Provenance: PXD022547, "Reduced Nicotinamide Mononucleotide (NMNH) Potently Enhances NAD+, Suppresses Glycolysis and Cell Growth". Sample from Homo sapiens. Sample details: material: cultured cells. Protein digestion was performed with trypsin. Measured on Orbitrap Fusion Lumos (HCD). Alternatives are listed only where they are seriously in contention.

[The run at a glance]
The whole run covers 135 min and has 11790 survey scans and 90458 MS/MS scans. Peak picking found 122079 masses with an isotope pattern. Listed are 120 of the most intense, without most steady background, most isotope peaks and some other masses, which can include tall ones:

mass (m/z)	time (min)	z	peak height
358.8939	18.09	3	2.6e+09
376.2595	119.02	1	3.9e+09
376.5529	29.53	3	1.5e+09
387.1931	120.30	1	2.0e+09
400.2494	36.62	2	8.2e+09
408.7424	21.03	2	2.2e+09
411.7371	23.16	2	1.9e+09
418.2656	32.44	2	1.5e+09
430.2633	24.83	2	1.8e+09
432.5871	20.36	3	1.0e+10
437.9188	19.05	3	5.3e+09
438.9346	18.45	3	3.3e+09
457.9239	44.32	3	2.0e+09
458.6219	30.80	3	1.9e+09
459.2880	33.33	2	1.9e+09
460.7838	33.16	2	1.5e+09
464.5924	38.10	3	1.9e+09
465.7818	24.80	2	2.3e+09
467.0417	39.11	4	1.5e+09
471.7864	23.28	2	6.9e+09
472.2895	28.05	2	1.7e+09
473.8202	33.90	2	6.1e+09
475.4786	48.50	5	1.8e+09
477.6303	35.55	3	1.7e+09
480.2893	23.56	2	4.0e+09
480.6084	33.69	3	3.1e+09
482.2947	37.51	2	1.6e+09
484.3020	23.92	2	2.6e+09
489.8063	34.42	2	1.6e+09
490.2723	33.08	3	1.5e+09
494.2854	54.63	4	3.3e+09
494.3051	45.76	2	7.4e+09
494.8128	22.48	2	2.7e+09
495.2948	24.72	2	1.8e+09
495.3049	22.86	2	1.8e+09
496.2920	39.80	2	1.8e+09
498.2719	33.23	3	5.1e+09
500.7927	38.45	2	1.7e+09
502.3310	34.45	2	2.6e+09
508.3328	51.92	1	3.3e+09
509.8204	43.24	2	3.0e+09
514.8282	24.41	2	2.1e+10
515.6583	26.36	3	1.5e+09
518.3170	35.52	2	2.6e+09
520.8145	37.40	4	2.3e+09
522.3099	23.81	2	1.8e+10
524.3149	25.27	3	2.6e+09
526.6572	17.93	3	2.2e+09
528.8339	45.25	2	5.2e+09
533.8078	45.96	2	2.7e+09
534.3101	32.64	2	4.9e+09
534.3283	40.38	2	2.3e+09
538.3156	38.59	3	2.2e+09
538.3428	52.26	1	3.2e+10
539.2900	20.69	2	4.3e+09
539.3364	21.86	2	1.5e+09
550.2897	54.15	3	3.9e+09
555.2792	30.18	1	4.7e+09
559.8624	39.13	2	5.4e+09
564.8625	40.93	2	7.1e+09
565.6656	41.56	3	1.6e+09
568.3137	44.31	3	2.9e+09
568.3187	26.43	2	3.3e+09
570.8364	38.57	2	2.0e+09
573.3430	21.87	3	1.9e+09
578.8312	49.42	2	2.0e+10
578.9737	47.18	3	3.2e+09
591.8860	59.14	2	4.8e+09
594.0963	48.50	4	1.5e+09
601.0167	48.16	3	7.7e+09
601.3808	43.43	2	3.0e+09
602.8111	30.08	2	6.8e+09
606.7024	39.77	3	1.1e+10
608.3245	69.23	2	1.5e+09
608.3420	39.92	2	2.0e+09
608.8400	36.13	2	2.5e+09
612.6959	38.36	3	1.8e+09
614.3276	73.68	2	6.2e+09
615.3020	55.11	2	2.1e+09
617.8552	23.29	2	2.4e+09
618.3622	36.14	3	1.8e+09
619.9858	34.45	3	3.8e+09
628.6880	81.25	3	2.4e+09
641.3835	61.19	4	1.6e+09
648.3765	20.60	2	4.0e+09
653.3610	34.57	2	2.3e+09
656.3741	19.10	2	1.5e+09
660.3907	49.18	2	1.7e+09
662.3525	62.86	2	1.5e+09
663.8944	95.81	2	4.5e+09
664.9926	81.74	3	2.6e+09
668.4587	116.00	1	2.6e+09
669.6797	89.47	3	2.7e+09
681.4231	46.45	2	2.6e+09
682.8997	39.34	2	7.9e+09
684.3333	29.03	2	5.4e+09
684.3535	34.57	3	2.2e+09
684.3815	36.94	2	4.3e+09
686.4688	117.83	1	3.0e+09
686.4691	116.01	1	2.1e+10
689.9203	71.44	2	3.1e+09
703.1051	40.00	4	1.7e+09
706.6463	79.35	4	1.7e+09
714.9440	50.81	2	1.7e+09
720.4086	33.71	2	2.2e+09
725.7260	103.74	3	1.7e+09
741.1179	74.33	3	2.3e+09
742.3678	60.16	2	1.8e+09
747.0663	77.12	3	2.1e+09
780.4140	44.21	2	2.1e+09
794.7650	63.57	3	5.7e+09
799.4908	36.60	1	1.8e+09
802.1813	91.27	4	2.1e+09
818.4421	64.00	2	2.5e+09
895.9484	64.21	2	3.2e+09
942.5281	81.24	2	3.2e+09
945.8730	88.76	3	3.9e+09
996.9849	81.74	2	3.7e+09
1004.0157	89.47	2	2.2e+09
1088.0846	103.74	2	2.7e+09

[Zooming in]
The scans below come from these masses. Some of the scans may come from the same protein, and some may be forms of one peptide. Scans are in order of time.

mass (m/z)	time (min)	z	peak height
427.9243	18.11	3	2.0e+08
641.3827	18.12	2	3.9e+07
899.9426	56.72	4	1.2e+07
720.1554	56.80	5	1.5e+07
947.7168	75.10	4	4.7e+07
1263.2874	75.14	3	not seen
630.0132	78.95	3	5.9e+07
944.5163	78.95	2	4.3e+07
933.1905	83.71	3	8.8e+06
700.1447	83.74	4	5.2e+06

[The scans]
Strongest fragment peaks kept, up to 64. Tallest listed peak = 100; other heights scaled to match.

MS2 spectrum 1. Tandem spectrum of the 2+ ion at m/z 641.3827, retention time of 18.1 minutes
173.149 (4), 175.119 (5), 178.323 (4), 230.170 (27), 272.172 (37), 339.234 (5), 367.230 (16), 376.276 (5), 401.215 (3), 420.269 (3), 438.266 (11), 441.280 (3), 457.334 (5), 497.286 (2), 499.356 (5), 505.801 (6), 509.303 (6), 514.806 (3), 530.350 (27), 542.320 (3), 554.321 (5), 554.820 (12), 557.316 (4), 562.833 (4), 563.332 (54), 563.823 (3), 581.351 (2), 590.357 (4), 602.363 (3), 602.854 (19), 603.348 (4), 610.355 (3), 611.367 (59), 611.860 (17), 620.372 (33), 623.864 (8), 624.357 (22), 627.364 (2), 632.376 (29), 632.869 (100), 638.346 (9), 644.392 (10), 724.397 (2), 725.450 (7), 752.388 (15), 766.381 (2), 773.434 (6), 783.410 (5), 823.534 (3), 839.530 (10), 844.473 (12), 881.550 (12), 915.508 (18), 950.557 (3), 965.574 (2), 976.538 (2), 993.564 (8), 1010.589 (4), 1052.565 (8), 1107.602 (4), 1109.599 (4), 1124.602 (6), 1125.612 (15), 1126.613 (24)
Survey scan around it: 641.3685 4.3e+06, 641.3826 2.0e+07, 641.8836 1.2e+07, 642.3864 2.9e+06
Fragment annotation: y1 +R (175.119) | y2 +P (272.172) | y3 +E (401.215) | y4 +R (557.316) | y6 +PE (783.410) | b2 +[+229.1629]-LR (499.356) | b4 +PE (725.450) | b5 +R (881.550) | b5²⁺ (441.280) | b6 +E (1010.589) | b6²⁺ (505.801) | b7²⁺ +P (554.321) | y6-NH3 (766.381) | b6-NH3 (993.564) | b6-NH3²⁺ (497.286) | precursor-H2O²⁺ (632.376) | precursor-NH3²⁺ (632.869) | intact tag (230.170)
Call: [+229.1629]-LRPEREPR (0.99)
Source protein: Transcription intermediary factor 1-beta (TRIM28, Q13263)

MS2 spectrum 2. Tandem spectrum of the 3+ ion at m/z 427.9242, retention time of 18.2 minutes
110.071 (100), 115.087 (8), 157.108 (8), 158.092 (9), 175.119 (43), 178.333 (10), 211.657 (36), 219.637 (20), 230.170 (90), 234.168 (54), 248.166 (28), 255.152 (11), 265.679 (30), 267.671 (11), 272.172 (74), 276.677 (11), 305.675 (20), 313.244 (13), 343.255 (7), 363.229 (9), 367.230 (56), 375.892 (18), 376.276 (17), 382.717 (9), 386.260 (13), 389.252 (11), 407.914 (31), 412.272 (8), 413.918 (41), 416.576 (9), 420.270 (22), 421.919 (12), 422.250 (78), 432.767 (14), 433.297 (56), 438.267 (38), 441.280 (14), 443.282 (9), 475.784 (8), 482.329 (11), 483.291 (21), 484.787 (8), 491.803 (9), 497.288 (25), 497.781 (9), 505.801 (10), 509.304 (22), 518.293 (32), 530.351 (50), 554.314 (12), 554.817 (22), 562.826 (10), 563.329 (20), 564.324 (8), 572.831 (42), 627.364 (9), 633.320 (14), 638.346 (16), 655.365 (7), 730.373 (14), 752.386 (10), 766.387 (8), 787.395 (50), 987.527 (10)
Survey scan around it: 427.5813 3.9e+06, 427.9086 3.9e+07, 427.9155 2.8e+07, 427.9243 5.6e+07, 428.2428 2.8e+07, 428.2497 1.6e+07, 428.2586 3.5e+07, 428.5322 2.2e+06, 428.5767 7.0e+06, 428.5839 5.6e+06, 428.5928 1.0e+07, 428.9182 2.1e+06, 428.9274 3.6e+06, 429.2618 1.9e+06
The same neutral mass as scan 1, at another charge and at about the same time. Shared peaks include that scan's b5²⁺, b6²⁺, y1 and y2.
Fragment annotation: y1 +R (175.119) | y2 +P (272.172) | b1 +[+229.1629]-L (343.255) | b4²⁺ +RPE (363.229) | b5²⁺ +R (441.280) | b6²⁺ +E (505.801) | y1-H2O (157.108) | y1-NH3 (158.092) | y6-NH3 (766.387) | b2-NH3 (482.329) | b5-NH3²⁺ (432.767) | b6-NH3²⁺ (497.288) | precursor-H2O³⁺ (421.919) | precursor-NH3³⁺ (422.250) | intact tag (230.170)
Call: [+229.1629]-LRPEREPR (0.99)
Source protein: Transcription intermediary factor 1-beta (TRIM28, Q13263)
Looks chimeric with: [+229.1629]-HAAENPGK[+229.1629] [z=3] - y1 (376.276) | y2 (433.297) | b2 (438.267) | b3 (509.304) | y3 (530.351) | b4 (638.346) | b5 (752.386)

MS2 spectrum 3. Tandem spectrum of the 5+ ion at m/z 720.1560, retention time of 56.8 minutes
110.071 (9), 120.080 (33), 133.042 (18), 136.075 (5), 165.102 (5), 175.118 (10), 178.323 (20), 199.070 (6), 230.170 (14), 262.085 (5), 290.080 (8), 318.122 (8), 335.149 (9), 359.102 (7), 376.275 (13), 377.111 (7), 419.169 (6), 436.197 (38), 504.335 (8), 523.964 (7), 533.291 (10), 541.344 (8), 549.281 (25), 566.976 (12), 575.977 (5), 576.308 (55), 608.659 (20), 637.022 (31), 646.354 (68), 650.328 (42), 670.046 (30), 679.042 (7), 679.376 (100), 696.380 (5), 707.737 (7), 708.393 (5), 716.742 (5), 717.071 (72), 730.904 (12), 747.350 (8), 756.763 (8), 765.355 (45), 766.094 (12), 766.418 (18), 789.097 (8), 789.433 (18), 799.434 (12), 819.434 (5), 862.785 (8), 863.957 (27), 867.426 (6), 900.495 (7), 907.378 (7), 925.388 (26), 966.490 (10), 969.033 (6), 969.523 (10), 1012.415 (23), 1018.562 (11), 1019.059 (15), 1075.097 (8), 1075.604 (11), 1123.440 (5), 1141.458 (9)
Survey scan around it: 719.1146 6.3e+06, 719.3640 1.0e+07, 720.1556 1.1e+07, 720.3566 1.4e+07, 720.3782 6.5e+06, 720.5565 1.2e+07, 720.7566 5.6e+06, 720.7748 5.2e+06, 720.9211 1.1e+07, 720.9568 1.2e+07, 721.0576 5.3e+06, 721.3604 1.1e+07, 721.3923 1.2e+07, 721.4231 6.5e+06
Fragment annotation: y1 +R (175.118) | y2 +C[+57.0215] (335.149) | y3 +T (436.197) | y4 +L (549.281) | y5 +T (650.328) | y6 +D (765.355) | y7 +C[+57.0215] (925.388) | y8 +S (1012.415) | y9 +E (1141.458) | b5 (867.426) | b6 +V (966.490) | b8²⁺ +HK[+229.1629] (730.904) | b9²⁺ +H (799.434) | b9³⁺ (533.291) | b10²⁺ +E (863.957) | b10³⁺ (576.308) | b11³⁺ +P (608.659) | b12²⁺ +L (969.033) | b12³⁺ (646.354) | b13²⁺ +V (1018.562) | b13³⁺ (679.376) | b14²⁺ +L (1075.097) | b14³⁺ (717.071) | b15³⁺ +F (766.094) | b16³⁺ +C[+57.0215] (819.434) | y2-NH3 (318.122) | y3-NH3 (419.169) | y6-H2O (747.350) | y7-H2O (907.378) | y9-H2O (1123.440) | int TC[+57.0215] (262.085) | int C[+57.0215]E (290.080) | int C[+57.0215]ES-H2O (359.102) | int C[+57.0215]ES (377.111) | imm. H (110.071) | imm. F (120.080) | imm. C(cam) (133.042) | imm. Y (136.075) | intact tag (230.170) | b13²⁺ isotope (1019.059) | b14²⁺ isotope (1075.604)
Call: [+229.1629]-TVYC[+57.0215]NVHK[+229.1629]HEPLVLFC[+57.0215]ESC[+57.0215]DTLTC[+57.0215]R (0.99)
Source protein: Transcription intermediary factor 1-beta (TRIM28, Q13263)

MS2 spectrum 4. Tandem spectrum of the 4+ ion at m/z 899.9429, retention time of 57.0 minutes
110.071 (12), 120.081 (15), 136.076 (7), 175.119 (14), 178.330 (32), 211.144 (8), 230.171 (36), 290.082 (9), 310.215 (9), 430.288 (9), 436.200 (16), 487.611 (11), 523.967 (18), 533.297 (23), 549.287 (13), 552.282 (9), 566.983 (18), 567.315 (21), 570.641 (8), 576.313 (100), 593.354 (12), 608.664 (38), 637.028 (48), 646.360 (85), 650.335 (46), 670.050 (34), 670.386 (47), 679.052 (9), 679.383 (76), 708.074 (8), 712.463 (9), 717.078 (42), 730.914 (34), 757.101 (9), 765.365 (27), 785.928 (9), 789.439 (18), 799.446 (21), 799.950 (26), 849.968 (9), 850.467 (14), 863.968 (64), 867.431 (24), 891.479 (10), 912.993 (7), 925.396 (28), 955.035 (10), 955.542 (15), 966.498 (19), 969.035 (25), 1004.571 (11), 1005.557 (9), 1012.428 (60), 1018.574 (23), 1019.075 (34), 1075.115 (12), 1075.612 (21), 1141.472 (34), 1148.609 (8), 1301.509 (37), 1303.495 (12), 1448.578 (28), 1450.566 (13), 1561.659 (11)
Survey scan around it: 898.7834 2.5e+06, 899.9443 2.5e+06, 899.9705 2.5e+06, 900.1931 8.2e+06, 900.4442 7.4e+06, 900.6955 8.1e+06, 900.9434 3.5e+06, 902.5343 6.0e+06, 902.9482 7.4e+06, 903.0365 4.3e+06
The same neutral mass as scan 3, at another charge and at about the same time. Recurring here: scan 3's y1, y3, y4, y5, y6, y7, y8 and y9.
Fragment annotation: y1 +R (175.119) | y3 +TC[+57.0215] (436.200) | y4 +L (549.287) | y5 +T (650.335) | y6 +D (765.365) | y7 +C[+57.0215] (925.396) | y8 +S (1012.428) | y9 +E (1141.472) | y10 +C[+57.0215] (1301.509) | y11 +F (1448.578) | y12 +L (1561.659) | b2 +[+229.1629]-TV (430.288) | b3 +Y (593.354) | b5 +C[+57.0215]N (867.431) | b6 +V (966.498) | b7²⁺ +H (552.282) | b8²⁺ +K[+229.1629] (730.914) | b8³⁺ (487.611) | b9²⁺ +H (799.446) | b9³⁺ (533.297) | b10²⁺ +E (863.968) | b10³⁺ (576.313) | b11³⁺ +P (608.664) | b12²⁺ +L (969.035) | b12³⁺ (646.360) | b13²⁺ +V (1018.574) | b13³⁺ (679.383) | b14²⁺ +L (1075.115) | b14³⁺ (717.078) | b18³⁺ (891.479) | int PL (211.144) | int C[+57.0215]E (290.082) | int PLV (310.215) | imm. H (110.071) | imm. F (120.081) | imm. Y (136.076) | intact tag (230.171) | b9²⁺ isotope (799.950) | b13²⁺ isotope (1019.075) | b14²⁺ isotope (1075.612)
Call: [+229.1629]-TVYC[+57.0215]NVHK[+229.1629]HEPLVLFC[+57.0215]ESC[+57.0215]DTLTC[+57.0215]R (0.99)
Source protein: Transcription intermediary factor 1-beta (TRIM28, Q13263)

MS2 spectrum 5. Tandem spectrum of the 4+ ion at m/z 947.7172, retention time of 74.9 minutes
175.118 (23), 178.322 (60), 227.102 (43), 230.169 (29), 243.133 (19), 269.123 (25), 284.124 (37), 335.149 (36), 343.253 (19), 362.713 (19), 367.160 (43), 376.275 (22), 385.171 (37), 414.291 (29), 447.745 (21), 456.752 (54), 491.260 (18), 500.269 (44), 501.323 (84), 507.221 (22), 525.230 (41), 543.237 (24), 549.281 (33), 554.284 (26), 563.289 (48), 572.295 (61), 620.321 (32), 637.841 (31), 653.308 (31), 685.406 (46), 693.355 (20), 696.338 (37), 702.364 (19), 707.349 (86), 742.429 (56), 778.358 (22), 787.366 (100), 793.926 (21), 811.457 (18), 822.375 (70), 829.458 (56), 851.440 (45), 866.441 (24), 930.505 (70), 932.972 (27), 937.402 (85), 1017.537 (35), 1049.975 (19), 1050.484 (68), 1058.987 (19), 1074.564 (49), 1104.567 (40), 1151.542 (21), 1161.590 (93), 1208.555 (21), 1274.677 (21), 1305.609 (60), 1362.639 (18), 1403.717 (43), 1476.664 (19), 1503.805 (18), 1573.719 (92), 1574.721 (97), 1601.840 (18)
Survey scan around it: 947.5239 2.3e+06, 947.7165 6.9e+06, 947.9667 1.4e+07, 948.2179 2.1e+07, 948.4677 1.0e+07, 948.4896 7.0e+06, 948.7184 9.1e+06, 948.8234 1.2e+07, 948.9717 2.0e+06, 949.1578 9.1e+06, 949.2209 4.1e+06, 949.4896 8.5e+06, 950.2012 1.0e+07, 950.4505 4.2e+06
Fragment annotation: y1 +R (175.118) | y2 +C[+57.0215] (335.149) | y4 +TI (549.281) | y5 +A (620.321) | y6 +S (707.349) | y7 +D (822.375) | y8 +D (937.402) | y9 +L (1050.484) | y10 +T (1151.542) | y11 +G (1208.555) | y12 +P (1305.609) | y12²⁺ (653.308) | y13 +G (1362.639) | y15 +GG (1476.664) | y16 +P (1573.719) | y16²⁺ (787.366) | b1 +[+229.1629]-L (343.253) | b2 +A (414.291) | b3 +S (501.323) | b5 +PS (685.406) | b6 +G (742.429) | b7 +S (829.458) | b8 +T (930.505) | b9 +S (1017.537) | b10 +S (1104.567) | b11 +G (1161.590) | b12 +L (1274.677) | b13 +E (1403.717) | b15 +VV (1601.840) | y16-H2O²⁺ (778.358) | y22-NH3²⁺ (1049.975) | b7-H2O (811.457) | int PE (227.102) | int LE (243.133) | int PGGG (269.123) | int PEG (284.124) | int PEGT (385.171) | int PEGTSA (543.237) | intact tag (230.169) | y16 isotope (1574.721)
Call: [+229.1629]-LASPSGSTSSGLEVVAPEGTSAPGGGPGTLDDSATIC[+57.0215]R (0.99)
Source protein: Transcription intermediary factor 1-beta (TRIM28, Q13263)

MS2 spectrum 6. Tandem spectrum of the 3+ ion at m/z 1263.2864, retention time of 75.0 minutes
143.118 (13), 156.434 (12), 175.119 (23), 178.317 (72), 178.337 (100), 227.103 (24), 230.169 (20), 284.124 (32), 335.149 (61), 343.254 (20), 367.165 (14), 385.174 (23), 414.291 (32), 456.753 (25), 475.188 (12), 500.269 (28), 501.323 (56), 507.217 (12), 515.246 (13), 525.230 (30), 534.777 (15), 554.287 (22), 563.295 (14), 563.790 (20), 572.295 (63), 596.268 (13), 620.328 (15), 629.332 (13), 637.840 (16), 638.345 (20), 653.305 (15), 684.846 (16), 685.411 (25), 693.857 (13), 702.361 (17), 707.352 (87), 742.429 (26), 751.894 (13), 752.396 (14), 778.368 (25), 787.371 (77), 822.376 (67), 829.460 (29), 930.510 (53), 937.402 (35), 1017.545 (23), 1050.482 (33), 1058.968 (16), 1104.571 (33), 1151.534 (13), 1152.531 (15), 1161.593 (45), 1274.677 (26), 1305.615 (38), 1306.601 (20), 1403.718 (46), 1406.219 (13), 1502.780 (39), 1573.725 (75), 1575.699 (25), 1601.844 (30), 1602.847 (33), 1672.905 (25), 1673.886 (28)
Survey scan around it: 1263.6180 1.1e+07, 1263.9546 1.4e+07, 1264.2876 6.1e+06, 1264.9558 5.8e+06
Same neutral mass as scan 5, in a different charge state and at about the same time. The peaks in common include scan 5's y7, y8, y9, y10, y12, y12²⁺, y16 and y16²⁺.
Fragment annotation: y1 +R (175.119) | y2 +C[+57.0215] (335.149) | y6 (707.352) | y7 +D (822.376) | y8 +D (937.402) | y9 +L (1050.482) | y10 +T (1151.534) | y12 +PG (1305.615) | y12²⁺ (653.305) | y16 (1573.725) | y16²⁺ (787.371) | b1 +[+229.1629]-L (343.254) | b2 +A (414.291) | b3 +S (501.323) | b5 +PS (685.411) | b6 +G (742.429) | b7 +S (829.460) | b8 +T (930.510) | b9 +S (1017.545) | b10 +S (1104.571) | b11 +G (1161.593) | b12 +L (1274.677) | b13 +E (1403.718) | b14 +V (1502.780) | b15 +V (1601.844) | b16 +A (1672.905) | y11-NH3²⁺ (596.268) | y16-H2O²⁺ (778.368) | int PE (227.103) | int PEG (284.124) | int PEGT (385.174) | intact tag (230.169) | y10 isotope (1152.531) | b15 isotope (1602.847)
Call: [+229.1629]-LASPSGSTSSGLEVVAPEGTSAPGGGPGTLDDSATIC[+57.0215]R (0.99)
Source protein: Transcription intermediary factor 1-beta (TRIM28, Q13263)

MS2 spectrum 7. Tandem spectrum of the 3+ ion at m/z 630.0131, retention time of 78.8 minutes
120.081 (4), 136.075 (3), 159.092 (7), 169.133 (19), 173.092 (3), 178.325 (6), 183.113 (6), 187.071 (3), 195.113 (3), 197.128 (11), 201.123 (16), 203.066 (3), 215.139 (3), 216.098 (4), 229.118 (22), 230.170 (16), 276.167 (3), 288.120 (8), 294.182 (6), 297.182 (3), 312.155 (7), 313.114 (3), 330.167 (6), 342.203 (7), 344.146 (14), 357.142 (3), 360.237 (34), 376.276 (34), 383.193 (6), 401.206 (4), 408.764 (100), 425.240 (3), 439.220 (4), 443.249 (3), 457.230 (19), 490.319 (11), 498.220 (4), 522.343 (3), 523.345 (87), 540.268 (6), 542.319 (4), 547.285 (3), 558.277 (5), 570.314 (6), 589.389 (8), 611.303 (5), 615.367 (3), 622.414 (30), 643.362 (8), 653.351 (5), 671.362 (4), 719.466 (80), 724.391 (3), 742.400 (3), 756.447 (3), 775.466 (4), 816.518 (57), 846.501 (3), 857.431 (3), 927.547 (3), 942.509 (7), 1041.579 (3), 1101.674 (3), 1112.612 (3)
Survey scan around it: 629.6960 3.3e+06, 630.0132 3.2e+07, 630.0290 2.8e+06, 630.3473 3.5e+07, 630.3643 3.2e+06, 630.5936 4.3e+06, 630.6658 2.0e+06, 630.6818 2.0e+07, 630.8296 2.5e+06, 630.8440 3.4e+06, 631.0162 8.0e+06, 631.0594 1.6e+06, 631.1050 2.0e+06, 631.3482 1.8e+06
Fragment annotation: y1 +K[+229.1629] (376.276) | y2 +F (523.345) | y3 +V (622.414) | y4 +P (719.466) | y4²⁺ (360.237) | y5 +P (816.518) | y5²⁺ (408.764) | b2 +LD (229.118) | b3 +L (342.203) | b4 +D (457.230) | b5 +L (570.314) | b6 +T (671.362) | b7 +A (742.400) | b8 +D (857.431) | y6-NH3 (927.547) | b4-H2O (439.220) | b6-H2O (653.351) | b7-H2O (724.391) | a2 (201.123) | a5 (542.319) | a6 (643.362) | int PV-CO (169.133) | int TA (173.092) | int AD (187.071) | int PP (195.113) | int PV (197.128) | int DS (203.066) | int LT (215.139) | int SQ (216.098) | int TAD (288.120) | int PPV (294.182) | int DLT-H2O (312.155) | int DLT (330.167) | int DLD (344.146) | int DLTA (401.206) | int LDLT (443.249) | imm. F (120.081) | intact tag (230.170)
Call: LDLDLTADSQPPVFK[+229.1629] (0.99)
Source protein: Transcription intermediary factor 1-beta (TRIM28, Q13263)

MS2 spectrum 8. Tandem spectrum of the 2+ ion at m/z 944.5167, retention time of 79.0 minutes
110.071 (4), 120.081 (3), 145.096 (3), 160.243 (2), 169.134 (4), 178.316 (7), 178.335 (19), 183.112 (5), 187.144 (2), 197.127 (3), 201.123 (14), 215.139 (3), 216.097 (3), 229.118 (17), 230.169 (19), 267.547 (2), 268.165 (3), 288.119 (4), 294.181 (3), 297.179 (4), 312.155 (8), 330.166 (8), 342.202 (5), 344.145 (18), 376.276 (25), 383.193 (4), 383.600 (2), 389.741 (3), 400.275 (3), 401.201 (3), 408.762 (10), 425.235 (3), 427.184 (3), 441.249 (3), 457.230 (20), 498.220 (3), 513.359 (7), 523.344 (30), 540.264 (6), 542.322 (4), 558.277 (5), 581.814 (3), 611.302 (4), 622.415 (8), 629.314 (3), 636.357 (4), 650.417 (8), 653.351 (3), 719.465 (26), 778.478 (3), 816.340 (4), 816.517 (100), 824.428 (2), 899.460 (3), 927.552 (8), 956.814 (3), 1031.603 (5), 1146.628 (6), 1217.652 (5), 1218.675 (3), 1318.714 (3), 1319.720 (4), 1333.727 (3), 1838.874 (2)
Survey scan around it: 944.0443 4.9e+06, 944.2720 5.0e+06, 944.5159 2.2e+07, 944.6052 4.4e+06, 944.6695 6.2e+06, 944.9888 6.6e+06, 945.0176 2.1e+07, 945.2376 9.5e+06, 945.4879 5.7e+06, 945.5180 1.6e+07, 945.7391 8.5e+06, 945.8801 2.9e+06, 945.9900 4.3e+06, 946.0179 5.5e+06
The same neutral mass as scan 7, in a different charge state and at about the same time. Shared peaks include that scan's b2, b3, b4, y1, y2, y3, y4 and y5.
Fragment annotation: y1 +K[+229.1629] (376.276) | y2 +F (523.344) | y3 +V (622.415) | y4 +P (719.465) | y5 +P (816.517) | y7 +SQ (1031.603) | y8 +D (1146.628) | y10 +TA (1318.714) | b2 +LD (229.118) | b3 +L (342.202) | b4 +D (457.230) | y6-NH3 (927.552) | b6-H2O (653.351) | a2 (201.123) | int PV-CO (169.134) | int LT-CO (187.144) | int PV (197.127) | int LT (215.139) | int SQ (216.097) | int TAD (288.119) | int PPV (294.181) | int DLT-H2O (312.155) | int DLT (330.166) | int DLD (344.145) | int DLTA (401.201) | int PPVF (441.249) | imm. F (120.081) | intact tag (230.169) | y10 isotope (1319.720)
Call: LDLDLTADSQPPVFK[+229.1629] (0.99)
Source protein: Transcription intermediary factor 1-beta (TRIM28, Q13263)

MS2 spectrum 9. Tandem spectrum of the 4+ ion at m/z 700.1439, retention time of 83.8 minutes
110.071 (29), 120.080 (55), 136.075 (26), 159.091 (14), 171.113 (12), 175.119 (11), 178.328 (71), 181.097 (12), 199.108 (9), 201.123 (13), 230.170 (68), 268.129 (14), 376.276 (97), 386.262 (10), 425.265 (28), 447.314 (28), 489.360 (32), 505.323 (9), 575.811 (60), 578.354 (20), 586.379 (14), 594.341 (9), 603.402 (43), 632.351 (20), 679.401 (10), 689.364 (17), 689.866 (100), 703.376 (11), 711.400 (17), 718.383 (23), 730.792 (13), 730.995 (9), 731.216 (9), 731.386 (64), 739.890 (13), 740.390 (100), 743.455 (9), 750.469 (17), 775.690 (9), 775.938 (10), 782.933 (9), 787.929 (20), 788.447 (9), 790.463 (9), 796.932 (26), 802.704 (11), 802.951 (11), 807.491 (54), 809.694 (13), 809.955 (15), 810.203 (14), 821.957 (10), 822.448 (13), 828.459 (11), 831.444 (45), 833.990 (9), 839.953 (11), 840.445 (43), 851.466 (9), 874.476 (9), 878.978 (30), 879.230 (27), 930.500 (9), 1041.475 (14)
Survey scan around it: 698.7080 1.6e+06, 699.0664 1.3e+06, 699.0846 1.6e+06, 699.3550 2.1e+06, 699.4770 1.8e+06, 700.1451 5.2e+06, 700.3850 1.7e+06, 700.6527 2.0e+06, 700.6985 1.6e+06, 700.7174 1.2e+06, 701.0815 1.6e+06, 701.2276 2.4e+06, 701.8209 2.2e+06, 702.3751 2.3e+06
Fragment annotation: y1 +K[+229.1629] (376.276) | y2 +I (489.360) | y3 +N (603.402) | y4 +F (750.469) | y5 +G (807.491) | b3²⁺ +[+229.1629]-K[+229.1629]FN[+0.9840] (425.265) | b6²⁺ +GED (575.811) | b7²⁺ +I (632.351) | b8²⁺ +D (689.866) | b9²⁺ +T (740.390) | b10²⁺ +I (796.932) | b11²⁺ +S (840.445) | y3-NH3 (586.379) | y5-NH3 (790.463) | b9-H2O²⁺ (731.386) | b10-H2O²⁺ (787.929) | b11-H2O²⁺ (831.444) | b13-H2O²⁺ (930.500) | int LG (171.113) | int PT-H2O (181.097) | int PT (199.108) | int IS (201.123) | imm. F (120.080) | intact tag (230.170)
Call: [+229.1629]-K[+229.1629]FN[+0.9840]GEDIDTISPTLGFNIK[+229.1629] (0.98)
Source protein: ADP-ribosylation factor-like protein 2 (ARL2, P36404)

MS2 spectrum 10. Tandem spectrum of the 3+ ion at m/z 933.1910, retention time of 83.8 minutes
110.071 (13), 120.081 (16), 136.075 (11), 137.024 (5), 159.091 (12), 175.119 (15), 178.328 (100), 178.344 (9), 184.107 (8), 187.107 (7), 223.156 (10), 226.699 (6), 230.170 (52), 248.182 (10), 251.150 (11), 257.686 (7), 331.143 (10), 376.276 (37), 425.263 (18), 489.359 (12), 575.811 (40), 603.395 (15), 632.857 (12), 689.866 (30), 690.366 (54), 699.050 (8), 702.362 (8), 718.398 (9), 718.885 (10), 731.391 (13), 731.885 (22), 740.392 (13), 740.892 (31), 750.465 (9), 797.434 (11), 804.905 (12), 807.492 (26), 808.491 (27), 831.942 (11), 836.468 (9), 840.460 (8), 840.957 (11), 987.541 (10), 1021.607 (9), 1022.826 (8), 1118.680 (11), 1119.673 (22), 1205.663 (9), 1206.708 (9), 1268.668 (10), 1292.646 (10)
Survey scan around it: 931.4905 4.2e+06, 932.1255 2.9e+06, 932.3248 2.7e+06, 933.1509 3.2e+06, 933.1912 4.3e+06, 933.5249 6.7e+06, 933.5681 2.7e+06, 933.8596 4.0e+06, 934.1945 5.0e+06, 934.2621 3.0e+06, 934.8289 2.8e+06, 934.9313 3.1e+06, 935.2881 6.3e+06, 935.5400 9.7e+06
The same neutral mass as scan 9, at another charge and at about the same time. The peaks in common include that scan's b8²⁺, b9²⁺, b11²⁺, y1, y2, y3, y4 and y5.
Fragment annotation: y1 +K[+229.1629] (376.276) | y2 +I (489.359) | y3 +N (603.395) | y4 +F (750.465) | y5 +G (807.492) | y7 +TL (1021.607) | y8 +P (1118.680) | b3²⁺ +[+229.1629]-K[+229.1629]FN[+0.9840] (425.263) | b6²⁺ +GED (575.811) | b8²⁺ +ID (689.866) | b9²⁺ +T (740.392) | b11²⁺ +IS (840.460) | b9-H2O²⁺ (731.391) | b9-NH3²⁺ (731.885) | b11-NH3²⁺ (831.942) | b14-NH3²⁺ (987.541) | imm. F (120.081) | intact tag (230.170) | b11²⁺ isotope (840.957)
Call: [+229.1629]-K[+229.1629]FN[+0.9840]GEDIDTISPTLGFNIK[+229.1629] (0.95)
Source protein: ADP-ribosylation factor-like protein 2 (ARL2, P36404)

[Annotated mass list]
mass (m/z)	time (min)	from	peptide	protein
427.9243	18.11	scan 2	[+229.1629]-LRPEREPR	TRIM28
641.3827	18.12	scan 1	[+229.1629]-LRPEREPR	TRIM28
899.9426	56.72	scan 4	[+229.1629]-TVYC[+57.0215]NVHK[+229.1629]HEPLVLFC[+57.0215]ESC[+57.0215]DTLTC[+57.0215]R	TRIM28
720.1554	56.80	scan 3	[+229.1629]-TVYC[+57.0215]NVHK[+229.1629]HEPLVLFC[+57.0215]ESC[+57.0215]DTLTC[+57.0215]R	TRIM28
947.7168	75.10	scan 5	[+229.1629]-LASPSGSTSSGLEVVAPEGTSAPGGGPGTLDDSATIC[+57.0215]R	TRIM28
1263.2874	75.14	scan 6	[+229.1629]-LASPSGSTSSGLEVVAPEGTSAPGGGPGTLDDSATIC[+57.0215]R	TRIM28
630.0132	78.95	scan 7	LDLDLTADSQPPVFK[+229.1629]	TRIM28
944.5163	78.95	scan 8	LDLDLTADSQPPVFK[+229.1629]	TRIM28
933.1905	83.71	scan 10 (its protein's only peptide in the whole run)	[+229.1629]-K[+229.1629]FN[+0.9840]GEDIDTISPTLGFNIK[+229.1629]	ARL2 (rests on one peptide)
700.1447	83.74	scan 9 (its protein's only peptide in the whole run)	[+229.1629]-K[+229.1629]FN[+0.9840]GEDIDTISPTLGFNIK[+229.1629]	ARL2 (rests on one peptide)

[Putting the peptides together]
- Scans 1, 2, 3, 4, 5, 6, 7 and 8: 4 peptides of Transcription intermediary factor 1-beta (TRIM28, Q13263). These scans cover residues 72-79, 206-230, 493-507 and 592-629 of its 835 residues.